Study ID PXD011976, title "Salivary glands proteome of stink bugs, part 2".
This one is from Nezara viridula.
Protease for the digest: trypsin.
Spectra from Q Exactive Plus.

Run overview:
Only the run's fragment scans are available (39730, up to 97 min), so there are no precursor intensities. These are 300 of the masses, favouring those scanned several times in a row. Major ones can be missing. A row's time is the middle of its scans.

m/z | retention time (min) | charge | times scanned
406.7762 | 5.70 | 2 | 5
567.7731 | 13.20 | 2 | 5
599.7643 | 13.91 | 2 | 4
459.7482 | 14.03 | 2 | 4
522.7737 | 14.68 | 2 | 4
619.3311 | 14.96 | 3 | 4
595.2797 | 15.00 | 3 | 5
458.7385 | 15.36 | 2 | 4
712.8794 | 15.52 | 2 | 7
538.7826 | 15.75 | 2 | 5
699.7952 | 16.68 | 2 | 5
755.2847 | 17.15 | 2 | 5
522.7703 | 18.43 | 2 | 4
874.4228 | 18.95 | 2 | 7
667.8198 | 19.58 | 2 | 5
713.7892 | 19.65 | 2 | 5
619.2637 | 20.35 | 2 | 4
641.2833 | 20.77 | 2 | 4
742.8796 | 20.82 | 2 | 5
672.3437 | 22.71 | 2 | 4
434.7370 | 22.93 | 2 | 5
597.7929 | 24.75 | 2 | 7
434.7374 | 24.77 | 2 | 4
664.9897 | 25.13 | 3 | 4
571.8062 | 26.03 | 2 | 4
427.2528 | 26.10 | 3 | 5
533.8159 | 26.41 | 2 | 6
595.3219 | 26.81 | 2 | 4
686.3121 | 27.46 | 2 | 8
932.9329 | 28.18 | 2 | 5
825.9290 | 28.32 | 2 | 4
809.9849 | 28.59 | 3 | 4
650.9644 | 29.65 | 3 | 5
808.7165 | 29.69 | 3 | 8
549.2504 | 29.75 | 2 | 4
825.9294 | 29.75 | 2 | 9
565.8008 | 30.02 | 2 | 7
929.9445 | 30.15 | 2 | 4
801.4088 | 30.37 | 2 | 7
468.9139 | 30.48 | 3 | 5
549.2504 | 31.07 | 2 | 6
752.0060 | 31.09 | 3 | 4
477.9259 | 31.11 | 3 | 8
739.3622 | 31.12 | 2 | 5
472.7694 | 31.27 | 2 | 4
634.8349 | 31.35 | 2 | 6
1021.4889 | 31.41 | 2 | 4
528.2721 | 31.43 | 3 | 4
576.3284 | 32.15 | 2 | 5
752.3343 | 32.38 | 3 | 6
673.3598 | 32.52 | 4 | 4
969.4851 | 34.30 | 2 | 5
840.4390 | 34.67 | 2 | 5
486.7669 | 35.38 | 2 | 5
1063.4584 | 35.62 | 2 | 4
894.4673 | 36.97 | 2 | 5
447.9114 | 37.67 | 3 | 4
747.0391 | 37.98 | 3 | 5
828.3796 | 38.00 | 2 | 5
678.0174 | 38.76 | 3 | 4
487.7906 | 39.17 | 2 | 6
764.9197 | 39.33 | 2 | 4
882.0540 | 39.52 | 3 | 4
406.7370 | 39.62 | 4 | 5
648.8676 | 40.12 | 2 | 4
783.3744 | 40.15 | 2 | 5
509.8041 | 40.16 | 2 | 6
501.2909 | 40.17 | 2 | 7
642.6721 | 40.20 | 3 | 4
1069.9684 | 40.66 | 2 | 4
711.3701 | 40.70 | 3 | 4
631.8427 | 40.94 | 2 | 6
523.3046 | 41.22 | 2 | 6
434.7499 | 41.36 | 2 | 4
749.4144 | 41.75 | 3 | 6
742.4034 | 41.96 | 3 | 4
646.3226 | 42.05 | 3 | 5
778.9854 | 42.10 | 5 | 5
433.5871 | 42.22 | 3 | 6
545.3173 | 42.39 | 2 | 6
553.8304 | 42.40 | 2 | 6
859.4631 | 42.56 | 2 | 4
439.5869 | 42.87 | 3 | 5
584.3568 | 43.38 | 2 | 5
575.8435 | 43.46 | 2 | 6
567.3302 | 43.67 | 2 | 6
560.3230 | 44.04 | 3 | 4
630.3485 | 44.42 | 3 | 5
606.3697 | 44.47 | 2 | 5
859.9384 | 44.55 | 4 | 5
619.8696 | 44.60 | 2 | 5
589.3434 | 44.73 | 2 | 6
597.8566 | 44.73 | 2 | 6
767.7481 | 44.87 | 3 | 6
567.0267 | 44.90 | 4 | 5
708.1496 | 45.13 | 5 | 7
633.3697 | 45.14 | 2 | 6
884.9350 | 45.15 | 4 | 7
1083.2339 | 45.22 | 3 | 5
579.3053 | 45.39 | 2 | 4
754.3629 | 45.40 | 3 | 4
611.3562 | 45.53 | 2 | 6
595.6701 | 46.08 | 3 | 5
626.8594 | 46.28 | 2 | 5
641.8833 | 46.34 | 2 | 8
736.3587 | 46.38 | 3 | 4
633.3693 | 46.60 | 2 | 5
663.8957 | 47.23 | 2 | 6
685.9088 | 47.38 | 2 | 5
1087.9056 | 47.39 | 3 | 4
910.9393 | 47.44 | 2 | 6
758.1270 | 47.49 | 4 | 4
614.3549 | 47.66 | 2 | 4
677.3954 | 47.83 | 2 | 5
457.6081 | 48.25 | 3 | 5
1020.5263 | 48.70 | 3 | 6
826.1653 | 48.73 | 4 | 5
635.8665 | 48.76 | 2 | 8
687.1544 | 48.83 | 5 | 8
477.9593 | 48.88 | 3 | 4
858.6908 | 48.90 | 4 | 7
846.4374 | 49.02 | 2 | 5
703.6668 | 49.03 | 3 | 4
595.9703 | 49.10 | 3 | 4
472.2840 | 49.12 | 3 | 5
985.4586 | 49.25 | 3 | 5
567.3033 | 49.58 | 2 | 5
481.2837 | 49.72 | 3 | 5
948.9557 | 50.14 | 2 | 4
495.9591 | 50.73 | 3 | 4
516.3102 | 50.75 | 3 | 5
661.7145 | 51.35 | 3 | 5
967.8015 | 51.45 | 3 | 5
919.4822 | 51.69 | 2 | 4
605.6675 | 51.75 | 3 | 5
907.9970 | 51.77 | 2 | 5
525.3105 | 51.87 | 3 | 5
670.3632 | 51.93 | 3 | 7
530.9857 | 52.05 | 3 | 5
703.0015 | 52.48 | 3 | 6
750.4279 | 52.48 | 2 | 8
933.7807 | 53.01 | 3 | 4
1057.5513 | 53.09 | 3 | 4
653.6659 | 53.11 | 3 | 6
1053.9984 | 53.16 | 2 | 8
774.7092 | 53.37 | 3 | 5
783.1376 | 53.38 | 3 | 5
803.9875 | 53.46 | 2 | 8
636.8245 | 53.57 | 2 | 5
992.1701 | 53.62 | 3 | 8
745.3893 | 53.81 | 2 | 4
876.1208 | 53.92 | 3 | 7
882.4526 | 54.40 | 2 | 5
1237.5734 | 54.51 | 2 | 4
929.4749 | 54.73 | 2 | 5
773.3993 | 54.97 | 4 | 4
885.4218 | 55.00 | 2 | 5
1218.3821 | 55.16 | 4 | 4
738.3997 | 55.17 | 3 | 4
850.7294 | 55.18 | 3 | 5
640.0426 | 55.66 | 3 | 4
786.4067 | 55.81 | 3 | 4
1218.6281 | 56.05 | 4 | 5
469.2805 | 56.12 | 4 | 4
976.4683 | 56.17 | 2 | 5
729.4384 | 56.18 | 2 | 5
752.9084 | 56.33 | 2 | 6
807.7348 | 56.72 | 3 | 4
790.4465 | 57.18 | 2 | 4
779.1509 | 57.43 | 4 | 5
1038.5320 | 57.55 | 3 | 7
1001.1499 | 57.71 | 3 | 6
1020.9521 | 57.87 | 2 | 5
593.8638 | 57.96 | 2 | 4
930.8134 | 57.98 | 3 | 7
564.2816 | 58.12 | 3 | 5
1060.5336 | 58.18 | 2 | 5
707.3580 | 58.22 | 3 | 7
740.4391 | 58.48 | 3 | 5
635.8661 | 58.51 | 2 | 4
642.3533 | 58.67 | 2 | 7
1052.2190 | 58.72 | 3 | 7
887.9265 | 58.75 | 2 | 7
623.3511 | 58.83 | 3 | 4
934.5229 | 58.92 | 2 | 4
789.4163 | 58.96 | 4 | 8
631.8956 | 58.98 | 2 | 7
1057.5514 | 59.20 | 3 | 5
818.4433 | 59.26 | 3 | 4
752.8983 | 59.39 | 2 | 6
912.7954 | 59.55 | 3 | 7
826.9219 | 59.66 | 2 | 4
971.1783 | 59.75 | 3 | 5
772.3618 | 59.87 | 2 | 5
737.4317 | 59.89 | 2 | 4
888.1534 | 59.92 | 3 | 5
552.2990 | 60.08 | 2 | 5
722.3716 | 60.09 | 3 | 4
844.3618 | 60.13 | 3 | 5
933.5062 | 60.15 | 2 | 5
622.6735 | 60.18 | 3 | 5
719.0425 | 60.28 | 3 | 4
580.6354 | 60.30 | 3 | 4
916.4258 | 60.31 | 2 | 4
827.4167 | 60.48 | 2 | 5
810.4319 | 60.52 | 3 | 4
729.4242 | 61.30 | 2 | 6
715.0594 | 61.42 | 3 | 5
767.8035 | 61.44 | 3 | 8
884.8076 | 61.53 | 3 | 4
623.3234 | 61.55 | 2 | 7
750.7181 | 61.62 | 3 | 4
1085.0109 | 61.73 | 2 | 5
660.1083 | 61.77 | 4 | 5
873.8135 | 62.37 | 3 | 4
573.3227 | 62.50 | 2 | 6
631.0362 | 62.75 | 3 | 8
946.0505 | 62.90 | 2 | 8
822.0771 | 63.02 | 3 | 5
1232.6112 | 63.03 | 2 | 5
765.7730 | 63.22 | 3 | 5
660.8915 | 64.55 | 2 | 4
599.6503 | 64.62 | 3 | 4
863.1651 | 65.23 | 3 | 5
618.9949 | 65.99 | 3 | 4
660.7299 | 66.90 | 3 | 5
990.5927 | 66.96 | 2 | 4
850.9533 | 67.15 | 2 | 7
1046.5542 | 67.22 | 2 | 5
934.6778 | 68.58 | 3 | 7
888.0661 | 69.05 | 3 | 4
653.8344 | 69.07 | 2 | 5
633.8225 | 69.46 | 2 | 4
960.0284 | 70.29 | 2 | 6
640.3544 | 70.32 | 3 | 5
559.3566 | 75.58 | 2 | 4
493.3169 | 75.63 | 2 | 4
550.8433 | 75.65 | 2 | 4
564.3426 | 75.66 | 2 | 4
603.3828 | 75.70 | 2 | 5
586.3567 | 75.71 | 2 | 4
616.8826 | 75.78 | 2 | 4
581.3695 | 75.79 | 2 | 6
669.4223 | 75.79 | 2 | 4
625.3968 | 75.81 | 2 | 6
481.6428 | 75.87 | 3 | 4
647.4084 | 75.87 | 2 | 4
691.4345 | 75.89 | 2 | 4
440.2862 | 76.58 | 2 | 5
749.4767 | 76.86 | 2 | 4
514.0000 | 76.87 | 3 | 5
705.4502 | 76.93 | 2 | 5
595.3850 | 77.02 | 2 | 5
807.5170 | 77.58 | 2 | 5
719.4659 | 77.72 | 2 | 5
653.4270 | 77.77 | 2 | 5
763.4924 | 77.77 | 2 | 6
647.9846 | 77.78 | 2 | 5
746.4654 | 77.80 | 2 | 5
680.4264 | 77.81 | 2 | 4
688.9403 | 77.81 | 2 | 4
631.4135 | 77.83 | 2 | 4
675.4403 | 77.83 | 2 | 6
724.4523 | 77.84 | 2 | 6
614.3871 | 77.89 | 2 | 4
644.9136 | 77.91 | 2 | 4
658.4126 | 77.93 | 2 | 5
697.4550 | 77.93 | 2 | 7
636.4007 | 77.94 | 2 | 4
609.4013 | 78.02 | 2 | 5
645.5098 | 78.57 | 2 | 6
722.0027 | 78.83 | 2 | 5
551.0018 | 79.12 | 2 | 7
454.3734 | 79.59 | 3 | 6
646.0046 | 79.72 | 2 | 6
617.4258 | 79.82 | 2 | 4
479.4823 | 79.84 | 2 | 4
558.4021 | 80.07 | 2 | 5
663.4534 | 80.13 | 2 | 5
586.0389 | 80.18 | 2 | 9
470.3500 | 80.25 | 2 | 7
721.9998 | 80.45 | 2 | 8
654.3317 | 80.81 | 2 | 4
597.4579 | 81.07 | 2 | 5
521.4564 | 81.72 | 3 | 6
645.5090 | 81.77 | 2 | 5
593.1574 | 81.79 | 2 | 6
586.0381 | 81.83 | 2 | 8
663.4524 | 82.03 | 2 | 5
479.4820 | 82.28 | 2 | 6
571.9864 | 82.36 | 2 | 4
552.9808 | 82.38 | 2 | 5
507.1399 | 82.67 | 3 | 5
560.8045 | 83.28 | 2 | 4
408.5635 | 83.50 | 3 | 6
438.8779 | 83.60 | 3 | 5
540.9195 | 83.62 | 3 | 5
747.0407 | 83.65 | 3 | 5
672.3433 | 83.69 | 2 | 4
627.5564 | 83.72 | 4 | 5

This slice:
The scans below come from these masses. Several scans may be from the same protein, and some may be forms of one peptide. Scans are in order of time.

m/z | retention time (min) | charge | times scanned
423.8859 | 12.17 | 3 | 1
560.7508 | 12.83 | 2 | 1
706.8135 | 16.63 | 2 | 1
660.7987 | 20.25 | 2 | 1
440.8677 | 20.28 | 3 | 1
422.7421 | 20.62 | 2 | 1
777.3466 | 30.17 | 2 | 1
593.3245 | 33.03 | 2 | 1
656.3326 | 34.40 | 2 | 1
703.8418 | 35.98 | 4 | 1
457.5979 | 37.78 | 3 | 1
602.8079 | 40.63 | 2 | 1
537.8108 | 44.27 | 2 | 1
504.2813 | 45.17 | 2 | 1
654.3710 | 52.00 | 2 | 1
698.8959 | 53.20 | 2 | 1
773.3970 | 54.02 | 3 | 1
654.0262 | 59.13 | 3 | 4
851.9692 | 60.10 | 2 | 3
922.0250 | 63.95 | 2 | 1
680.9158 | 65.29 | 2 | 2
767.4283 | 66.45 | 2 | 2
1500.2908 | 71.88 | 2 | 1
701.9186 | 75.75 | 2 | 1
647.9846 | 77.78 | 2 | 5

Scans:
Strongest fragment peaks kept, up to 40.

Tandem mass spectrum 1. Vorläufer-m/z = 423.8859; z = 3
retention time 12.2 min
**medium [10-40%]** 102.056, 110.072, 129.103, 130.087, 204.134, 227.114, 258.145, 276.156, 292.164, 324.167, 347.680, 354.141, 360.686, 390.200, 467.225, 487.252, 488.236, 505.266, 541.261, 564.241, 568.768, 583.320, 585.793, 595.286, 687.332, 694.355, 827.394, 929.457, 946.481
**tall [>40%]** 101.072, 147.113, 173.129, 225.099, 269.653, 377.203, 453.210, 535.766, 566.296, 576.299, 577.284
Best hit: VSHELQAQTEK (99%)
Annotated peaks: 576.299 (y5), 225.099 (int(SH)), 377.203 (y3), 577.284 (y10-NH3^2), 147.113 (y1), 101.072 (Imm-Q), 566.296 (b5), 453.210 (b4), 129.103 (y1-H2O), 488.236 (y4-NH3), 354.141 (int(SHE)), 585.793 (y10^2), 130.087 (y1-NH3), 505.266 (y4), 687.332 (y6-NH3), 110.072 (Imm-H), 467.225 (int(SHEL)), 487.252 (y4-H2O), 102.056 (Imm-E), 258.145 (y2-H2O), 276.156 (y2), 694.355 (b6), 929.457 (y8-NH3), 324.167 (b3), 347.680 (b6^2), 946.481 (y8)

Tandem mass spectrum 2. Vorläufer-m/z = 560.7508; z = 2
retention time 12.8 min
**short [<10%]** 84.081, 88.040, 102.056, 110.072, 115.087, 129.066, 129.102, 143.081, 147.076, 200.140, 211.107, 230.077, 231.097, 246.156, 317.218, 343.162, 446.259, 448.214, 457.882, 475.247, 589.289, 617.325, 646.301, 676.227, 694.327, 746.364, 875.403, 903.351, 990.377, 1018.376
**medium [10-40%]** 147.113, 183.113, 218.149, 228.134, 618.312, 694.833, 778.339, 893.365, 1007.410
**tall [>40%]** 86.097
Best hit: INDC(+57.02)GDEVAK (99%)
Annotated peaks: 86.097 (Imm-L/I), 893.365 (y8), 1007.410 (y9), 228.134 (b2), 618.312 (y6), 778.339 (y7), 147.113 (y1), 218.149 (y2), 990.377 (y9-NH3), 343.162 (b3), 129.102 (y1-H2O), 211.107 (b2-NH3), 200.140 (a2), 317.218 (y3), 84.081 (Imm-K-NH3), 88.040 (Imm-D), 446.259 (y4), 230.077 (int(ND)), 102.056 (Imm-E), 903.351 (b8)

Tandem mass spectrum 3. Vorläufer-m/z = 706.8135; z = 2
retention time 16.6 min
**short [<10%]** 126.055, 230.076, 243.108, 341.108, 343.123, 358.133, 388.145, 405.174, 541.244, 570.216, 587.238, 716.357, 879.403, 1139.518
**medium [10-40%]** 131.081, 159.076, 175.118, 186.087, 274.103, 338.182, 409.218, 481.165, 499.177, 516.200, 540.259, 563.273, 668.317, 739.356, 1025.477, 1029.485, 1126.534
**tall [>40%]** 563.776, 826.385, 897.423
Best hit: SADNQASAQMAYR (99%)
Annotated peaks: 826.385 (y7), 897.423 (y8), 739.356 (y6), 668.317 (y5), 159.076 (b2), 1025.477 (y9), 409.218 (y3), 540.259 (y4), 175.118 (y1), 131.081 (a2), 499.177 (b5-NH3), 338.182 (y2), 274.103 (b3), 516.200 (b5), 230.076 (int(DN)), 388.145 (b4), 243.108 (int(NQ)), 570.216 (b6-NH3), 358.133 (int(DNQ)), 1139.518 (y10), 879.403 (y8-H2O), 587.238 (b6)

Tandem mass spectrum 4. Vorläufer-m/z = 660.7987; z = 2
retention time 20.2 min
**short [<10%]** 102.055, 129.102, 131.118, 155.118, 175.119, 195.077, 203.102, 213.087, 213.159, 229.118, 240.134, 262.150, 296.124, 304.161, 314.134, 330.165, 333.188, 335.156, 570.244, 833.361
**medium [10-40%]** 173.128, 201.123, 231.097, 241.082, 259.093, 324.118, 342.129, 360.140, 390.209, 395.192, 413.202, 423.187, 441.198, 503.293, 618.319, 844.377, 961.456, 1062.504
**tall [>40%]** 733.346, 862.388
Best hit: TEEKPMWDER (99%)
Annotated peaks: 342.129 (b3-H2O), 961.456 (y7), 231.097 (b2), 360.140 (b3), 213.087 (b2-H2O), 833.361 (y6), 102.055 (Imm-E), 175.119 (y1), 304.161 (y2), 203.102 (a2)

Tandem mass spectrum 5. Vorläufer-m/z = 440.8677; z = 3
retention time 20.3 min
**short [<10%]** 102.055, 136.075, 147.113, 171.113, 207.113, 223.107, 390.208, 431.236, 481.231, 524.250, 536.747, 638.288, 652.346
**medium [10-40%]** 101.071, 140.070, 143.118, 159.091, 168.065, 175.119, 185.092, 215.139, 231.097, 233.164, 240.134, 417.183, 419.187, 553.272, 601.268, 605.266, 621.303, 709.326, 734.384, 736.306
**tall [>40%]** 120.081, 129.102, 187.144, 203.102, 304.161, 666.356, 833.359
The same neutral mass as scan 4, at another charge and at about the same time. Shared peaks include scan 4's b2, y1, y2 and y6.
Best hit: TEEKPMWDER (99%)
Annotated peaks: 833.359 (y6), 304.161 (y2), 203.102 (a2), 175.119 (y1), 417.183 (y6^2), 605.266 (y4), 231.097 (b2), 601.268 (y9-H2O^2), 419.187 (y3), 736.306 (y5), 159.091 (Imm-W), 481.231 (y7^2), 102.055 (Imm-E), 536.747 (y8-H2O^2)

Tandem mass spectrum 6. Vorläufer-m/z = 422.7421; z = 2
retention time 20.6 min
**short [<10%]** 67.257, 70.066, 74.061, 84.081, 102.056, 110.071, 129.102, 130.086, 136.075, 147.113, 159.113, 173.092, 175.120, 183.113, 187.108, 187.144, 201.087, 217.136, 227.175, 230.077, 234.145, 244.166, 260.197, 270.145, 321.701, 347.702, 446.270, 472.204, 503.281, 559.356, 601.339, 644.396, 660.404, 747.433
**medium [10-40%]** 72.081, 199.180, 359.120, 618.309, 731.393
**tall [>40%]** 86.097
Best hit: LLDNEIK (99%)
Annotated peaks: 86.097 (Imm-L/I), 199.180 (a2), 618.309 (y5), 731.393 (y6), 359.120 (int(DNE)), 260.197 (y2), 147.113 (y1), 227.175 (b2), 129.102 (y1-H2O), 503.281 (y4), 472.204 (int(LDNE)), 130.086 (y1-NH3), 84.081 (Imm-K-NH3), 230.077 (int(DN)), 102.056 (Imm-E)

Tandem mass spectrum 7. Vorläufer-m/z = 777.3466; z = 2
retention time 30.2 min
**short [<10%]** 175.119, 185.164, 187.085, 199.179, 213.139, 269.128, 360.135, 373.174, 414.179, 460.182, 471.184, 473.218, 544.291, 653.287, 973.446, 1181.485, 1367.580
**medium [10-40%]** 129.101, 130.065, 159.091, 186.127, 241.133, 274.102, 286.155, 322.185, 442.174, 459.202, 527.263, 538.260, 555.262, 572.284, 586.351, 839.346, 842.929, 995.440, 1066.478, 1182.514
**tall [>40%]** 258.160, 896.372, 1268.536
Best hit: WVSDAVGGEDSEFR (99%)
Annotated peaks: 258.160 (a2), 896.372 (y8), 1268.536 (y12), 159.091 (Imm-W), 995.440 (y9), 286.155 (b2), 1066.478 (y10), 538.260 (y4), 839.346 (y7), 274.102 (int(SDA)), 322.185 (y2), 373.174 (int(VSDA)), 653.287 (y5), 175.119 (y1)

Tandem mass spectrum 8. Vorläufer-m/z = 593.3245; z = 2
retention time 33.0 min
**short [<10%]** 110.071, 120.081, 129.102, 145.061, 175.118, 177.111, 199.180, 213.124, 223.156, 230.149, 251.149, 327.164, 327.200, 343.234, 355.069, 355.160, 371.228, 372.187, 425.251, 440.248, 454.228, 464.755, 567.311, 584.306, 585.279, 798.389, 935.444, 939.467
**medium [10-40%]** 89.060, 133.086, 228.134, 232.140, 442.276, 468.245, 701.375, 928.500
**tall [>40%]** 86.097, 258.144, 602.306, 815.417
Best hit: no confident match

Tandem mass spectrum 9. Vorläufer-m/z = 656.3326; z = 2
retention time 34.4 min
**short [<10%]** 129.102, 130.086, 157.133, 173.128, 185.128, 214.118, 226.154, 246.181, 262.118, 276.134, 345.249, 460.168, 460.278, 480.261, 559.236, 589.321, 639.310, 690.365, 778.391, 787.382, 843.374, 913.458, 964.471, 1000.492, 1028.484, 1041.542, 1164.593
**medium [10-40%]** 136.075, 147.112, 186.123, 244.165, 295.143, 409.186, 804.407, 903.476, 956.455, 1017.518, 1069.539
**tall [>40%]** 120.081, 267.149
Best hit: FFNVNTEDVVK (99%)
Annotated peaks: 120.081 (Imm-F), 267.149 (a2), 1017.518 (y9), 804.407 (y7), 295.143 (b2), 409.186 (b3), 903.476 (y8), 147.112 (y1), 186.123 (int(NV-CO)), 690.365 (y6), 262.118 (int(FN)), 129.102 (y1-H2O), 1000.492 (y9-NH3), 214.118 (int(NV)), 460.278 (y4), 246.181 (y2), 130.086 (y1-NH3), 787.382 (y7-NH3), 345.249 (y3), 589.321 (y5), 1164.593 (y10), 460.168 (int(NTED))

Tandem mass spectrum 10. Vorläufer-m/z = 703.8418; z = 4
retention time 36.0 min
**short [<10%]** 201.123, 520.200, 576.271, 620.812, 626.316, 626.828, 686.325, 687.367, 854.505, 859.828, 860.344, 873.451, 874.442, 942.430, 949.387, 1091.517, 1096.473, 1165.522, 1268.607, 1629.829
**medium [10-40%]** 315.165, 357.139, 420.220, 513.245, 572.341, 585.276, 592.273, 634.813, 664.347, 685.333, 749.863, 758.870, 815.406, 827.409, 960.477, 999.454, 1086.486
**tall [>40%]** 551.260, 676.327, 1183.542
Best hit: TLHGHEHNVSGVTFLPSGDYIMSASR (99%)
Annotated peaks: 676.327 (b13-H2O^2), 1183.542 (y11), 551.260 (y5), 592.273 (y11^2), 685.333 (b13^2), 749.863 (b14-H2O^2), 1086.486 (y10), 420.220 (y4), 664.347 (y6), 634.813 (b12^2), 357.139 (int(PSGD)), 758.870 (b14^2), 999.454 (y9), 827.409 (y7), 815.406 (b15^2), 585.276 (b11^2), 513.245 (b9^2), 942.430 (y8), 201.123 (int(VT)), 1165.522 (y11-H2O), 1268.607 (b12), 576.271 (b11-H2O^2), 1629.829 (b15), 520.200 (int(PSGDY))

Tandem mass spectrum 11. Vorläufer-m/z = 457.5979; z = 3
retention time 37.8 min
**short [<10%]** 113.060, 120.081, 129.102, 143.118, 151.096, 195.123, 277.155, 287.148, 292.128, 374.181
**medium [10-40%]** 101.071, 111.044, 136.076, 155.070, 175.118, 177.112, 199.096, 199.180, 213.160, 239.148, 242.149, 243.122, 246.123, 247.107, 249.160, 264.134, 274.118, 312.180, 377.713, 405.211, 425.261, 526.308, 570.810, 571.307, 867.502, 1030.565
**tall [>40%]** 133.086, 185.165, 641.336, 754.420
Best hit: VIQYLIDTLHR (99%)
Annotated peaks: 185.165 (a2), 641.336 (y5), 754.420 (y6), 867.502 (y7), 526.308 (y4), 571.307 (y9-NH3^2), 570.810 (y9-H2O^2), 136.076 (Imm-Y), 175.118 (y1), 213.160 (b2), 264.134 (int(QY-CO)), 249.160 (int(YL-CO)), 101.071 (Imm-Q), 1030.565 (y8), 405.211 (int(IQY)), 312.180 (y2), 425.261 (y3), 242.149 (int(IQ)), 377.713 (y6^2), 277.155 (int(YL)), 292.128 (int(QY))

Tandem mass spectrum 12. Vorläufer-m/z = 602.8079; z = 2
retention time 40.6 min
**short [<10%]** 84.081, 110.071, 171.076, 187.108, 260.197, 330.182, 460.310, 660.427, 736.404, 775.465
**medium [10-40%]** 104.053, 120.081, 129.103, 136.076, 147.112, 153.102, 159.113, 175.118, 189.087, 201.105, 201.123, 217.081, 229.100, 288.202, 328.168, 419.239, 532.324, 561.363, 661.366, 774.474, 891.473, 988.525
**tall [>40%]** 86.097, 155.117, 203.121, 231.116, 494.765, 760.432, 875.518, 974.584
Best hit: TDPMVEIFPR (99%)
Annotated peaks: 760.432 (y6), 86.097 (Imm-L/I), 494.765 (y8^2), 661.366 (y5), 891.473 (y7), 988.525 (y8), 532.324 (y4), 120.081 (Imm-F), 328.168 (int(PMV)), 175.118 (y1), 419.239 (y3), 104.053 (Imm-M), 189.087 (a2), 217.081 (b2)

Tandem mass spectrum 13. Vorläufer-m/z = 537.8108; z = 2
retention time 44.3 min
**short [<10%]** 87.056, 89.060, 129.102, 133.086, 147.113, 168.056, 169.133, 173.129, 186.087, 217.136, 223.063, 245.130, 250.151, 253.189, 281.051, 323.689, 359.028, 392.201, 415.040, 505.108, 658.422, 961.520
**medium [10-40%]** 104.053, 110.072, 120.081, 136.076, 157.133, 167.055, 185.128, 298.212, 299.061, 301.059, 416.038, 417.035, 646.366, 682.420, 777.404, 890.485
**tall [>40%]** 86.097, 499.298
Best hit: LALMFPGVAR (80%); none of these (20%)
Annotated peaks: 86.097 (Imm-L/I), 499.298 (y5), 120.081 (Imm-F), 646.366 (y6), 185.128 (b2), 777.404 (y7), 104.053 (Imm-M), 157.133 (a2), 298.212 (b3), 890.485 (y8), 245.130 (int(LM)), 217.136 (int(LM-CO)), 392.201 (int(LMF)), 323.689 (y6^2), 250.151 (y5^2), 961.520 (y9)

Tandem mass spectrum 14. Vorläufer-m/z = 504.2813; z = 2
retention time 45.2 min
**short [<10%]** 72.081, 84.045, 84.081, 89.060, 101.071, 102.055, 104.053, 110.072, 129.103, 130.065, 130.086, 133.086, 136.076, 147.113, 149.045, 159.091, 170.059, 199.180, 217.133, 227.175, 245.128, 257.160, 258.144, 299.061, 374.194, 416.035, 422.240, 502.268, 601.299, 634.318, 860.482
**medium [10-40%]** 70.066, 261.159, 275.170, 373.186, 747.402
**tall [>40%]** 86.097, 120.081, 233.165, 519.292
Best hit: FILDPFQK (99%)
Annotated peaks: 233.165 (a2), 120.081 (Imm-F), 519.292 (y4), 86.097 (Imm-L/I), 747.402 (y6), 261.159 (b2), 373.186 (int(PFQ)), 70.066 (Imm-P), 275.170 (y2), 634.318 (y5), 258.144 (y2-NH3), 147.113 (y1), 422.240 (y3), 129.103 (y1-H2O), 199.180 (int(IL-CO)), 245.128 (int(PF)), 860.482 (y7), 84.081 (Imm-K-NH3), 257.160 (y2-H2O), 502.268 (y4-NH3), 130.086 (y1-NH3), 217.133 (int(PF-CO)), 101.071 (Imm-Q), 84.045 (Imm-Q-NH3), 227.175 (int(IL))

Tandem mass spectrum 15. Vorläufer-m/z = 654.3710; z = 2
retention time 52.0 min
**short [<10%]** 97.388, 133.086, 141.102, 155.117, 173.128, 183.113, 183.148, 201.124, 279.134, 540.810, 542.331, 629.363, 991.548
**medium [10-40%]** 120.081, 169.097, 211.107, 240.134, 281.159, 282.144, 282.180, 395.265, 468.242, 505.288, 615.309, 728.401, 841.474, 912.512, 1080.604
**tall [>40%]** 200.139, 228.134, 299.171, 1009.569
Best hit: NLAPALIFSFSK (99%)
Annotated peaks: 228.134 (b2), 1009.569 (y9), 200.139 (a2), 299.171 (b3), 1080.604 (y10), 615.309 (y5), 505.288 (y9^2), 728.401 (y6), 211.107 (b2-NH3), 240.134 (int(APA)), 282.144 (b3-NH3), 169.097 (int(AP)), 841.474 (y7), 282.180 (int(LAP)), 912.512 (y8), 395.265 (int(PALI)), 468.242 (y4), 281.159 (b3-H2O), 120.081 (Imm-F), 141.102 (int(AP-CO)), 542.331 (int(PALIF)), 991.548 (y9-H2O), 629.363 (int(PALIFS)), 540.810 (y10^2)

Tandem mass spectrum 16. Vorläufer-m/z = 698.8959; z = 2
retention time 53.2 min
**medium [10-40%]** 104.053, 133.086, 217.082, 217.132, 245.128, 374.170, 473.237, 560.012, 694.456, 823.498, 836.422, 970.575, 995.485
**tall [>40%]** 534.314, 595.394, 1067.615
Best hit: TDIPFEVPLLPR (99%)
Annotated peaks: 595.394 (y5), 1067.615 (y9), 534.314 (y9^2), 823.498 (y7), 374.170 (int(PFE)), 473.237 (int(DIPF)), 245.128 (int(PF)), 694.456 (y6), 217.132 (int(PF-CO)), 970.575 (y8), 217.082 (b2)

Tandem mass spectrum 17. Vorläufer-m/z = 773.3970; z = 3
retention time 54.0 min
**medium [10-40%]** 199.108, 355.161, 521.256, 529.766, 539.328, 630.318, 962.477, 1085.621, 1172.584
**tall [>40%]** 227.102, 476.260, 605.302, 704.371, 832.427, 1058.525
Best hit: AGTGFLTLLNSANPEQVEPGFR (90%)
Annotated peaks: 476.260 (y4), 1058.525 (y9), 832.427 (y7), 704.371 (y6), 227.102 (int(PE)), 605.302 (y5), 529.766 (y9^2), 355.161 (int(PEQ)), 630.318 (b7-H2O), 521.256 (y9-NH3^2), 199.108 (int(PE-CO))

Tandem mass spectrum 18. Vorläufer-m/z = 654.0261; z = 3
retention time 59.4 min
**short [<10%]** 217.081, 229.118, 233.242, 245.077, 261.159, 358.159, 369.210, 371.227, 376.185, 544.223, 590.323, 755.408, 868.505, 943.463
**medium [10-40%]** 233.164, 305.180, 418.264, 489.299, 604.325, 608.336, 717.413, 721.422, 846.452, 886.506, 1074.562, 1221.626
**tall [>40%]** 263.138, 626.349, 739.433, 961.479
Best hit: EKSPAIIFIDELDAIGTK (99%)
Annotated peaks: 961.479 (y9), 739.433 (b7), 626.349 (b6), 604.325 (y6), 305.180 (y3), 1074.562 (y10), 489.299 (y5), 846.452 (y8), 233.164 (int(IF-CO)), 717.413 (y7), 721.422 (b7-H2O), 886.506 (b8), 608.336 (b6-H2O), 1221.626 (y11), 418.264 (y4), 261.159 (int(IF)), 943.463 (y9-H2O), 245.077 (int(DE)), 229.118 (int(ID)), 217.081 (int(DE-CO)), 376.185 (int(FID)), 358.159 (int(IDE)), 369.210 (int(SPAI))

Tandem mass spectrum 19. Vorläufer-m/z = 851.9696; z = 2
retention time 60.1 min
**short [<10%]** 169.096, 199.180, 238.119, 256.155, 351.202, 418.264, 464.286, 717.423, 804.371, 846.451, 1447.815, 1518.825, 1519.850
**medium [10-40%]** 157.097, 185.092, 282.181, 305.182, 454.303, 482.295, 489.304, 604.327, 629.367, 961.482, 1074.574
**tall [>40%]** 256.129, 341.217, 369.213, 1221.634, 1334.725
Against scan 18, the neutral mass is about 257.13 Da lighter. Shared peaks include that scan's y4, y5, y6, y7, y8, y9, y10 and y11. Moved by the same mass: that scan's b6 to 369.213 (b4 here), b7 to 482.295 (b5 here), b8 to 629.367 (b6 here).
Best hit: SPAIIFIDELDAIGTK (99%)
Annotated peaks: 256.129 (b3), 1221.634 (y11), 369.213 (b4), 1334.725 (y12), 341.217 (a4), 961.482 (y9), 1074.574 (y10), 482.295 (b5), 185.092 (b2), 305.182 (y3), 282.181 (int(PAI)), 489.304 (y5), 629.367 (b6), 454.303 (a5), 157.097 (a2), 604.327 (y6), 1518.825 (y14), 169.096 (int(PA)), 238.119 (b3-H2O), 418.264 (y4), 846.451 (y8), 1447.815 (y13), 351.202 (b4-H2O), 717.423 (y7), 464.286 (b5-H2O)

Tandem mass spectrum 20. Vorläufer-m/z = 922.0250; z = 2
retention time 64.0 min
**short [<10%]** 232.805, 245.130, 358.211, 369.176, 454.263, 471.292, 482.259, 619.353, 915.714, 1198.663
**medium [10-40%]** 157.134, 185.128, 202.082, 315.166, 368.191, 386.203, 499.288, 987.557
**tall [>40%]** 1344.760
Best hit: AISNIPFLPATVLMLDK (90%)
Annotated peaks: 1344.760 (y12), 987.557 (y9), 386.203 (b4), 499.288 (b5), 368.191 (b4-H2O), 202.082 (int(SN)), 185.128 (b2), 157.134 (a2), 315.166 (int(ISN)), 471.292 (a5), 482.259 (b5-NH3), 369.176 (b4-NH3), 619.353 (y5), 358.211 (a4), 245.130 (int(PF))

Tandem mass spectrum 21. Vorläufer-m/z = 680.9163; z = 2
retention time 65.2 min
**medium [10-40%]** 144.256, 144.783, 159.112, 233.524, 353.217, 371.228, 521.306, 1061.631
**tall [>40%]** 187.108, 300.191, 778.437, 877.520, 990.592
Best hit: SVLALVSAVAGFVK (90%)
Annotated peaks: 877.520 (y9), 778.437 (y8), 990.592 (y10), 300.191 (b3), 187.108 (b2), 159.112 (a2), 1061.631 (y11), 371.228 (b4), 353.217 (b4-H2O), 521.306 (y5)

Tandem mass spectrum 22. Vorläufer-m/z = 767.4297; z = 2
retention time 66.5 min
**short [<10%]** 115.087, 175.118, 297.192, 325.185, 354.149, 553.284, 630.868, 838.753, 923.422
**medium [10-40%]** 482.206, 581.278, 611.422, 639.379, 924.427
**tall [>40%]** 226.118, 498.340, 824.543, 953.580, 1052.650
Best hit: C(+39.99)LPQVENVLPLLR (75%); none of these (25%)
Annotated peaks: 226.118 (int(PQ)), 498.340 (y4), 953.580 (y8), 824.543 (y7), 1052.650 (y9), 611.422 (y5), 482.206 (b4), 639.379 (y11^2), 581.278 (b5), 630.868 (y11-NH3^2), 354.149 (b3), 325.185 (int(PQV)), 923.422 (b8), 175.118 (y1), 553.284 (a5)

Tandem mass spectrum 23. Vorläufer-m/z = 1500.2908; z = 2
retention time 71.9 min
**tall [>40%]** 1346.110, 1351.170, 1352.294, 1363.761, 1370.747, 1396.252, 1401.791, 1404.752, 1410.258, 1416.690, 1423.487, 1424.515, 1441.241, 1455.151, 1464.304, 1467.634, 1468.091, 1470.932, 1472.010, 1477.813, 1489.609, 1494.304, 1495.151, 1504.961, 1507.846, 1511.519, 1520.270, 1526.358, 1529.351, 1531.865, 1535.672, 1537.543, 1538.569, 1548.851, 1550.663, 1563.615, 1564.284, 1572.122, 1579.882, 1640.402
Best hit: no reliable match

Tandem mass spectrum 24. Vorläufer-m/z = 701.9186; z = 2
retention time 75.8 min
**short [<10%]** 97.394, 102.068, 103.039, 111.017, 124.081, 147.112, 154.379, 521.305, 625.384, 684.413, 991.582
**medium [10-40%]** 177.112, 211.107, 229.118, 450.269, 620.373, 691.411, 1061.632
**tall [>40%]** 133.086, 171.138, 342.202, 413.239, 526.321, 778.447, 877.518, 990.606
Against scan 21, the neutral mass is about 42.00 Da heavier. Recurring here: that scan's y5, y8, y9, y10 and y11. Shifted by that mass: scan 21's b2 to 229.118, b3 to 342.202, b4 to 413.239.
Best hit: (+42.01)-SVLALVSAVAGFVK (99%)
Annotated peaks: 413.239 (b4), 342.202 (b3), 877.518 (y9), 778.447 (y8), 526.321 (b5), 990.606 (y10), 211.107 (b2-H2O), 1061.632 (y11), 691.411 (y7), 229.118 (b2), 450.269 (y4), 620.373 (y6), 521.305 (y5), 147.112 (y1), 625.384 (b6)

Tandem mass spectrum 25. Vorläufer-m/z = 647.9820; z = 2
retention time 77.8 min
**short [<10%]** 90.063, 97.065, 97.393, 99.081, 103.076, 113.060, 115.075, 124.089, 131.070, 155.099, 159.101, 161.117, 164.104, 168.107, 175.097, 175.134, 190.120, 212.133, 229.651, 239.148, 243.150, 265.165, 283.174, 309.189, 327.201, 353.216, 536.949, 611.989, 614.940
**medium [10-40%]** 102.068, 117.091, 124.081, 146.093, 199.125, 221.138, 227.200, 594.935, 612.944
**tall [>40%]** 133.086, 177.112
Best hit: no peptide assigned

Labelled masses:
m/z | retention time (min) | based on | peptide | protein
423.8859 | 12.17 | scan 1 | VSHELQAQTEK | AAA+ ATPase domain-containing protein (A0A9P0E7W7)
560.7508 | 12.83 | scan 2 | INDC(+57.02)GDEVAK | MOSC domain-containing protein (A0A9P0EB01)
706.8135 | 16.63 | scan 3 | SADNQASAQMAYR | Superkiller viralicidic activity 2-like 2 (A0A9P0HLN7)
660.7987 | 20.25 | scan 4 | TEEKPMWDER | AAA+ ATPase domain-containing protein (A0A9P0E7W7)
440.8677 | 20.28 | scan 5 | TEEKPMWDER | AAA+ ATPase domain-containing protein (A0A9P0E7W7)
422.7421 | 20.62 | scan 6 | LLDNEIK | AAA+ ATPase domain-containing protein (A0A9P0E7W7)
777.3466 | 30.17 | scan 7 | WVSDAVGGEDSEFR | MOSC domain-containing protein (A0A9P0EB01)
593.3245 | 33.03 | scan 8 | no label | -
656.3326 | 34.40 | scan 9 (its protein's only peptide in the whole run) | FFNVNTEDVVK | Protein YIPF (A0A9P0GYM0) (rests on one peptide)
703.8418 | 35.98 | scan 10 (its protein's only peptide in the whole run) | TLHGHEHNVSGVTFLPSGDYIMSASR | Lissencephaly-1 homolog (A0A9P0MQ54) (rests on one peptide)
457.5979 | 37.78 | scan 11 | VIQYLIDTLHR | inx
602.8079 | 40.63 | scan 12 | TDPMVEIFPR | inx
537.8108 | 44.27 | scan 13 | LALMFPGVAR (uncertain) | Smr domain-containing protein (A0A9P0HIV7), if the peptide is right
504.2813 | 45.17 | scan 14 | FILDPFQK | Superkiller viralicidic activity 2-like 2 (A0A9P0HLN7)
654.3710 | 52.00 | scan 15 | NLAPALIFSFSK | Superkiller viralicidic activity 2-like 2 (A0A9P0HLN7)
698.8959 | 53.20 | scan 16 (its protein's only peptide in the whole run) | TDIPFEVPLLPR | Vacuolar protein sorting-associated protein 26C (A0A9P0H6I0) (rests on one peptide)
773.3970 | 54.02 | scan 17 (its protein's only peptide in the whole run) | AGTGFLTLLNSANPEQVEPGFR | Bms1-type G domain-containing protein (A0A9P0ECI3) (rests on one peptide)
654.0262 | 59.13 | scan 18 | EKSPAIIFIDELDAIGTK | AAA+ ATPase domain-containing protein (A0A9P0E7W7)
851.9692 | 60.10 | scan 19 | SPAIIFIDELDAIGTK | AAA+ ATPase domain-containing protein (A0A9P0E7W7)
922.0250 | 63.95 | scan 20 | AISNIPFLPATVLMLDK | Smr domain-containing protein (A0A9P0HIV7)
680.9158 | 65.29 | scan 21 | SVLALVSAVAGFVK | inx
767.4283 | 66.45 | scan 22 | C(+39.99)LPQVENVLPLLR (uncertain) | Superkiller viralicidic activity 2-like 2 (A0A9P0HLN7), if the peptide is right
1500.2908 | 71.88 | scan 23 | no label | -
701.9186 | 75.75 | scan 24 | (+42.01)-SVLALVSAVAGFVK | inx
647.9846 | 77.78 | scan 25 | no label | -

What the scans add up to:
- Scans 1, 4, 5, 6, 18 and 19: 5 peptides of AAA+ ATPase domain-containing protein (NEZAVI_LOCUS3951, A0A9P0E7W7). These scans cover residues 6-15, 38-44, 53-63 and 268-285 of its 430 residues.
- Scans 2 and 7: 2 peptides of MOSC domain-containing protein (NEZAVI_LOCUS1775, A0A9P0EB01). These scans cover residues 144-167 of its 335 residues.
- Scans 3, 14 and 15: 3 peptides of Superkiller viralicidic activity 2-like 2 (NEZAVI_LOCUS12307, A0A9P0HLN7). These scans cover residues 121-128, 369-380 and 733-745 of its 1023 residues. Scan 22 may belong here too.
- Scans 11, 12, 21 and 24: 3 peptides of Innexin (inx, A0A9P0EHY4). These scans cover residues 2-15, 168-178 and 231-240 of its 391 residues.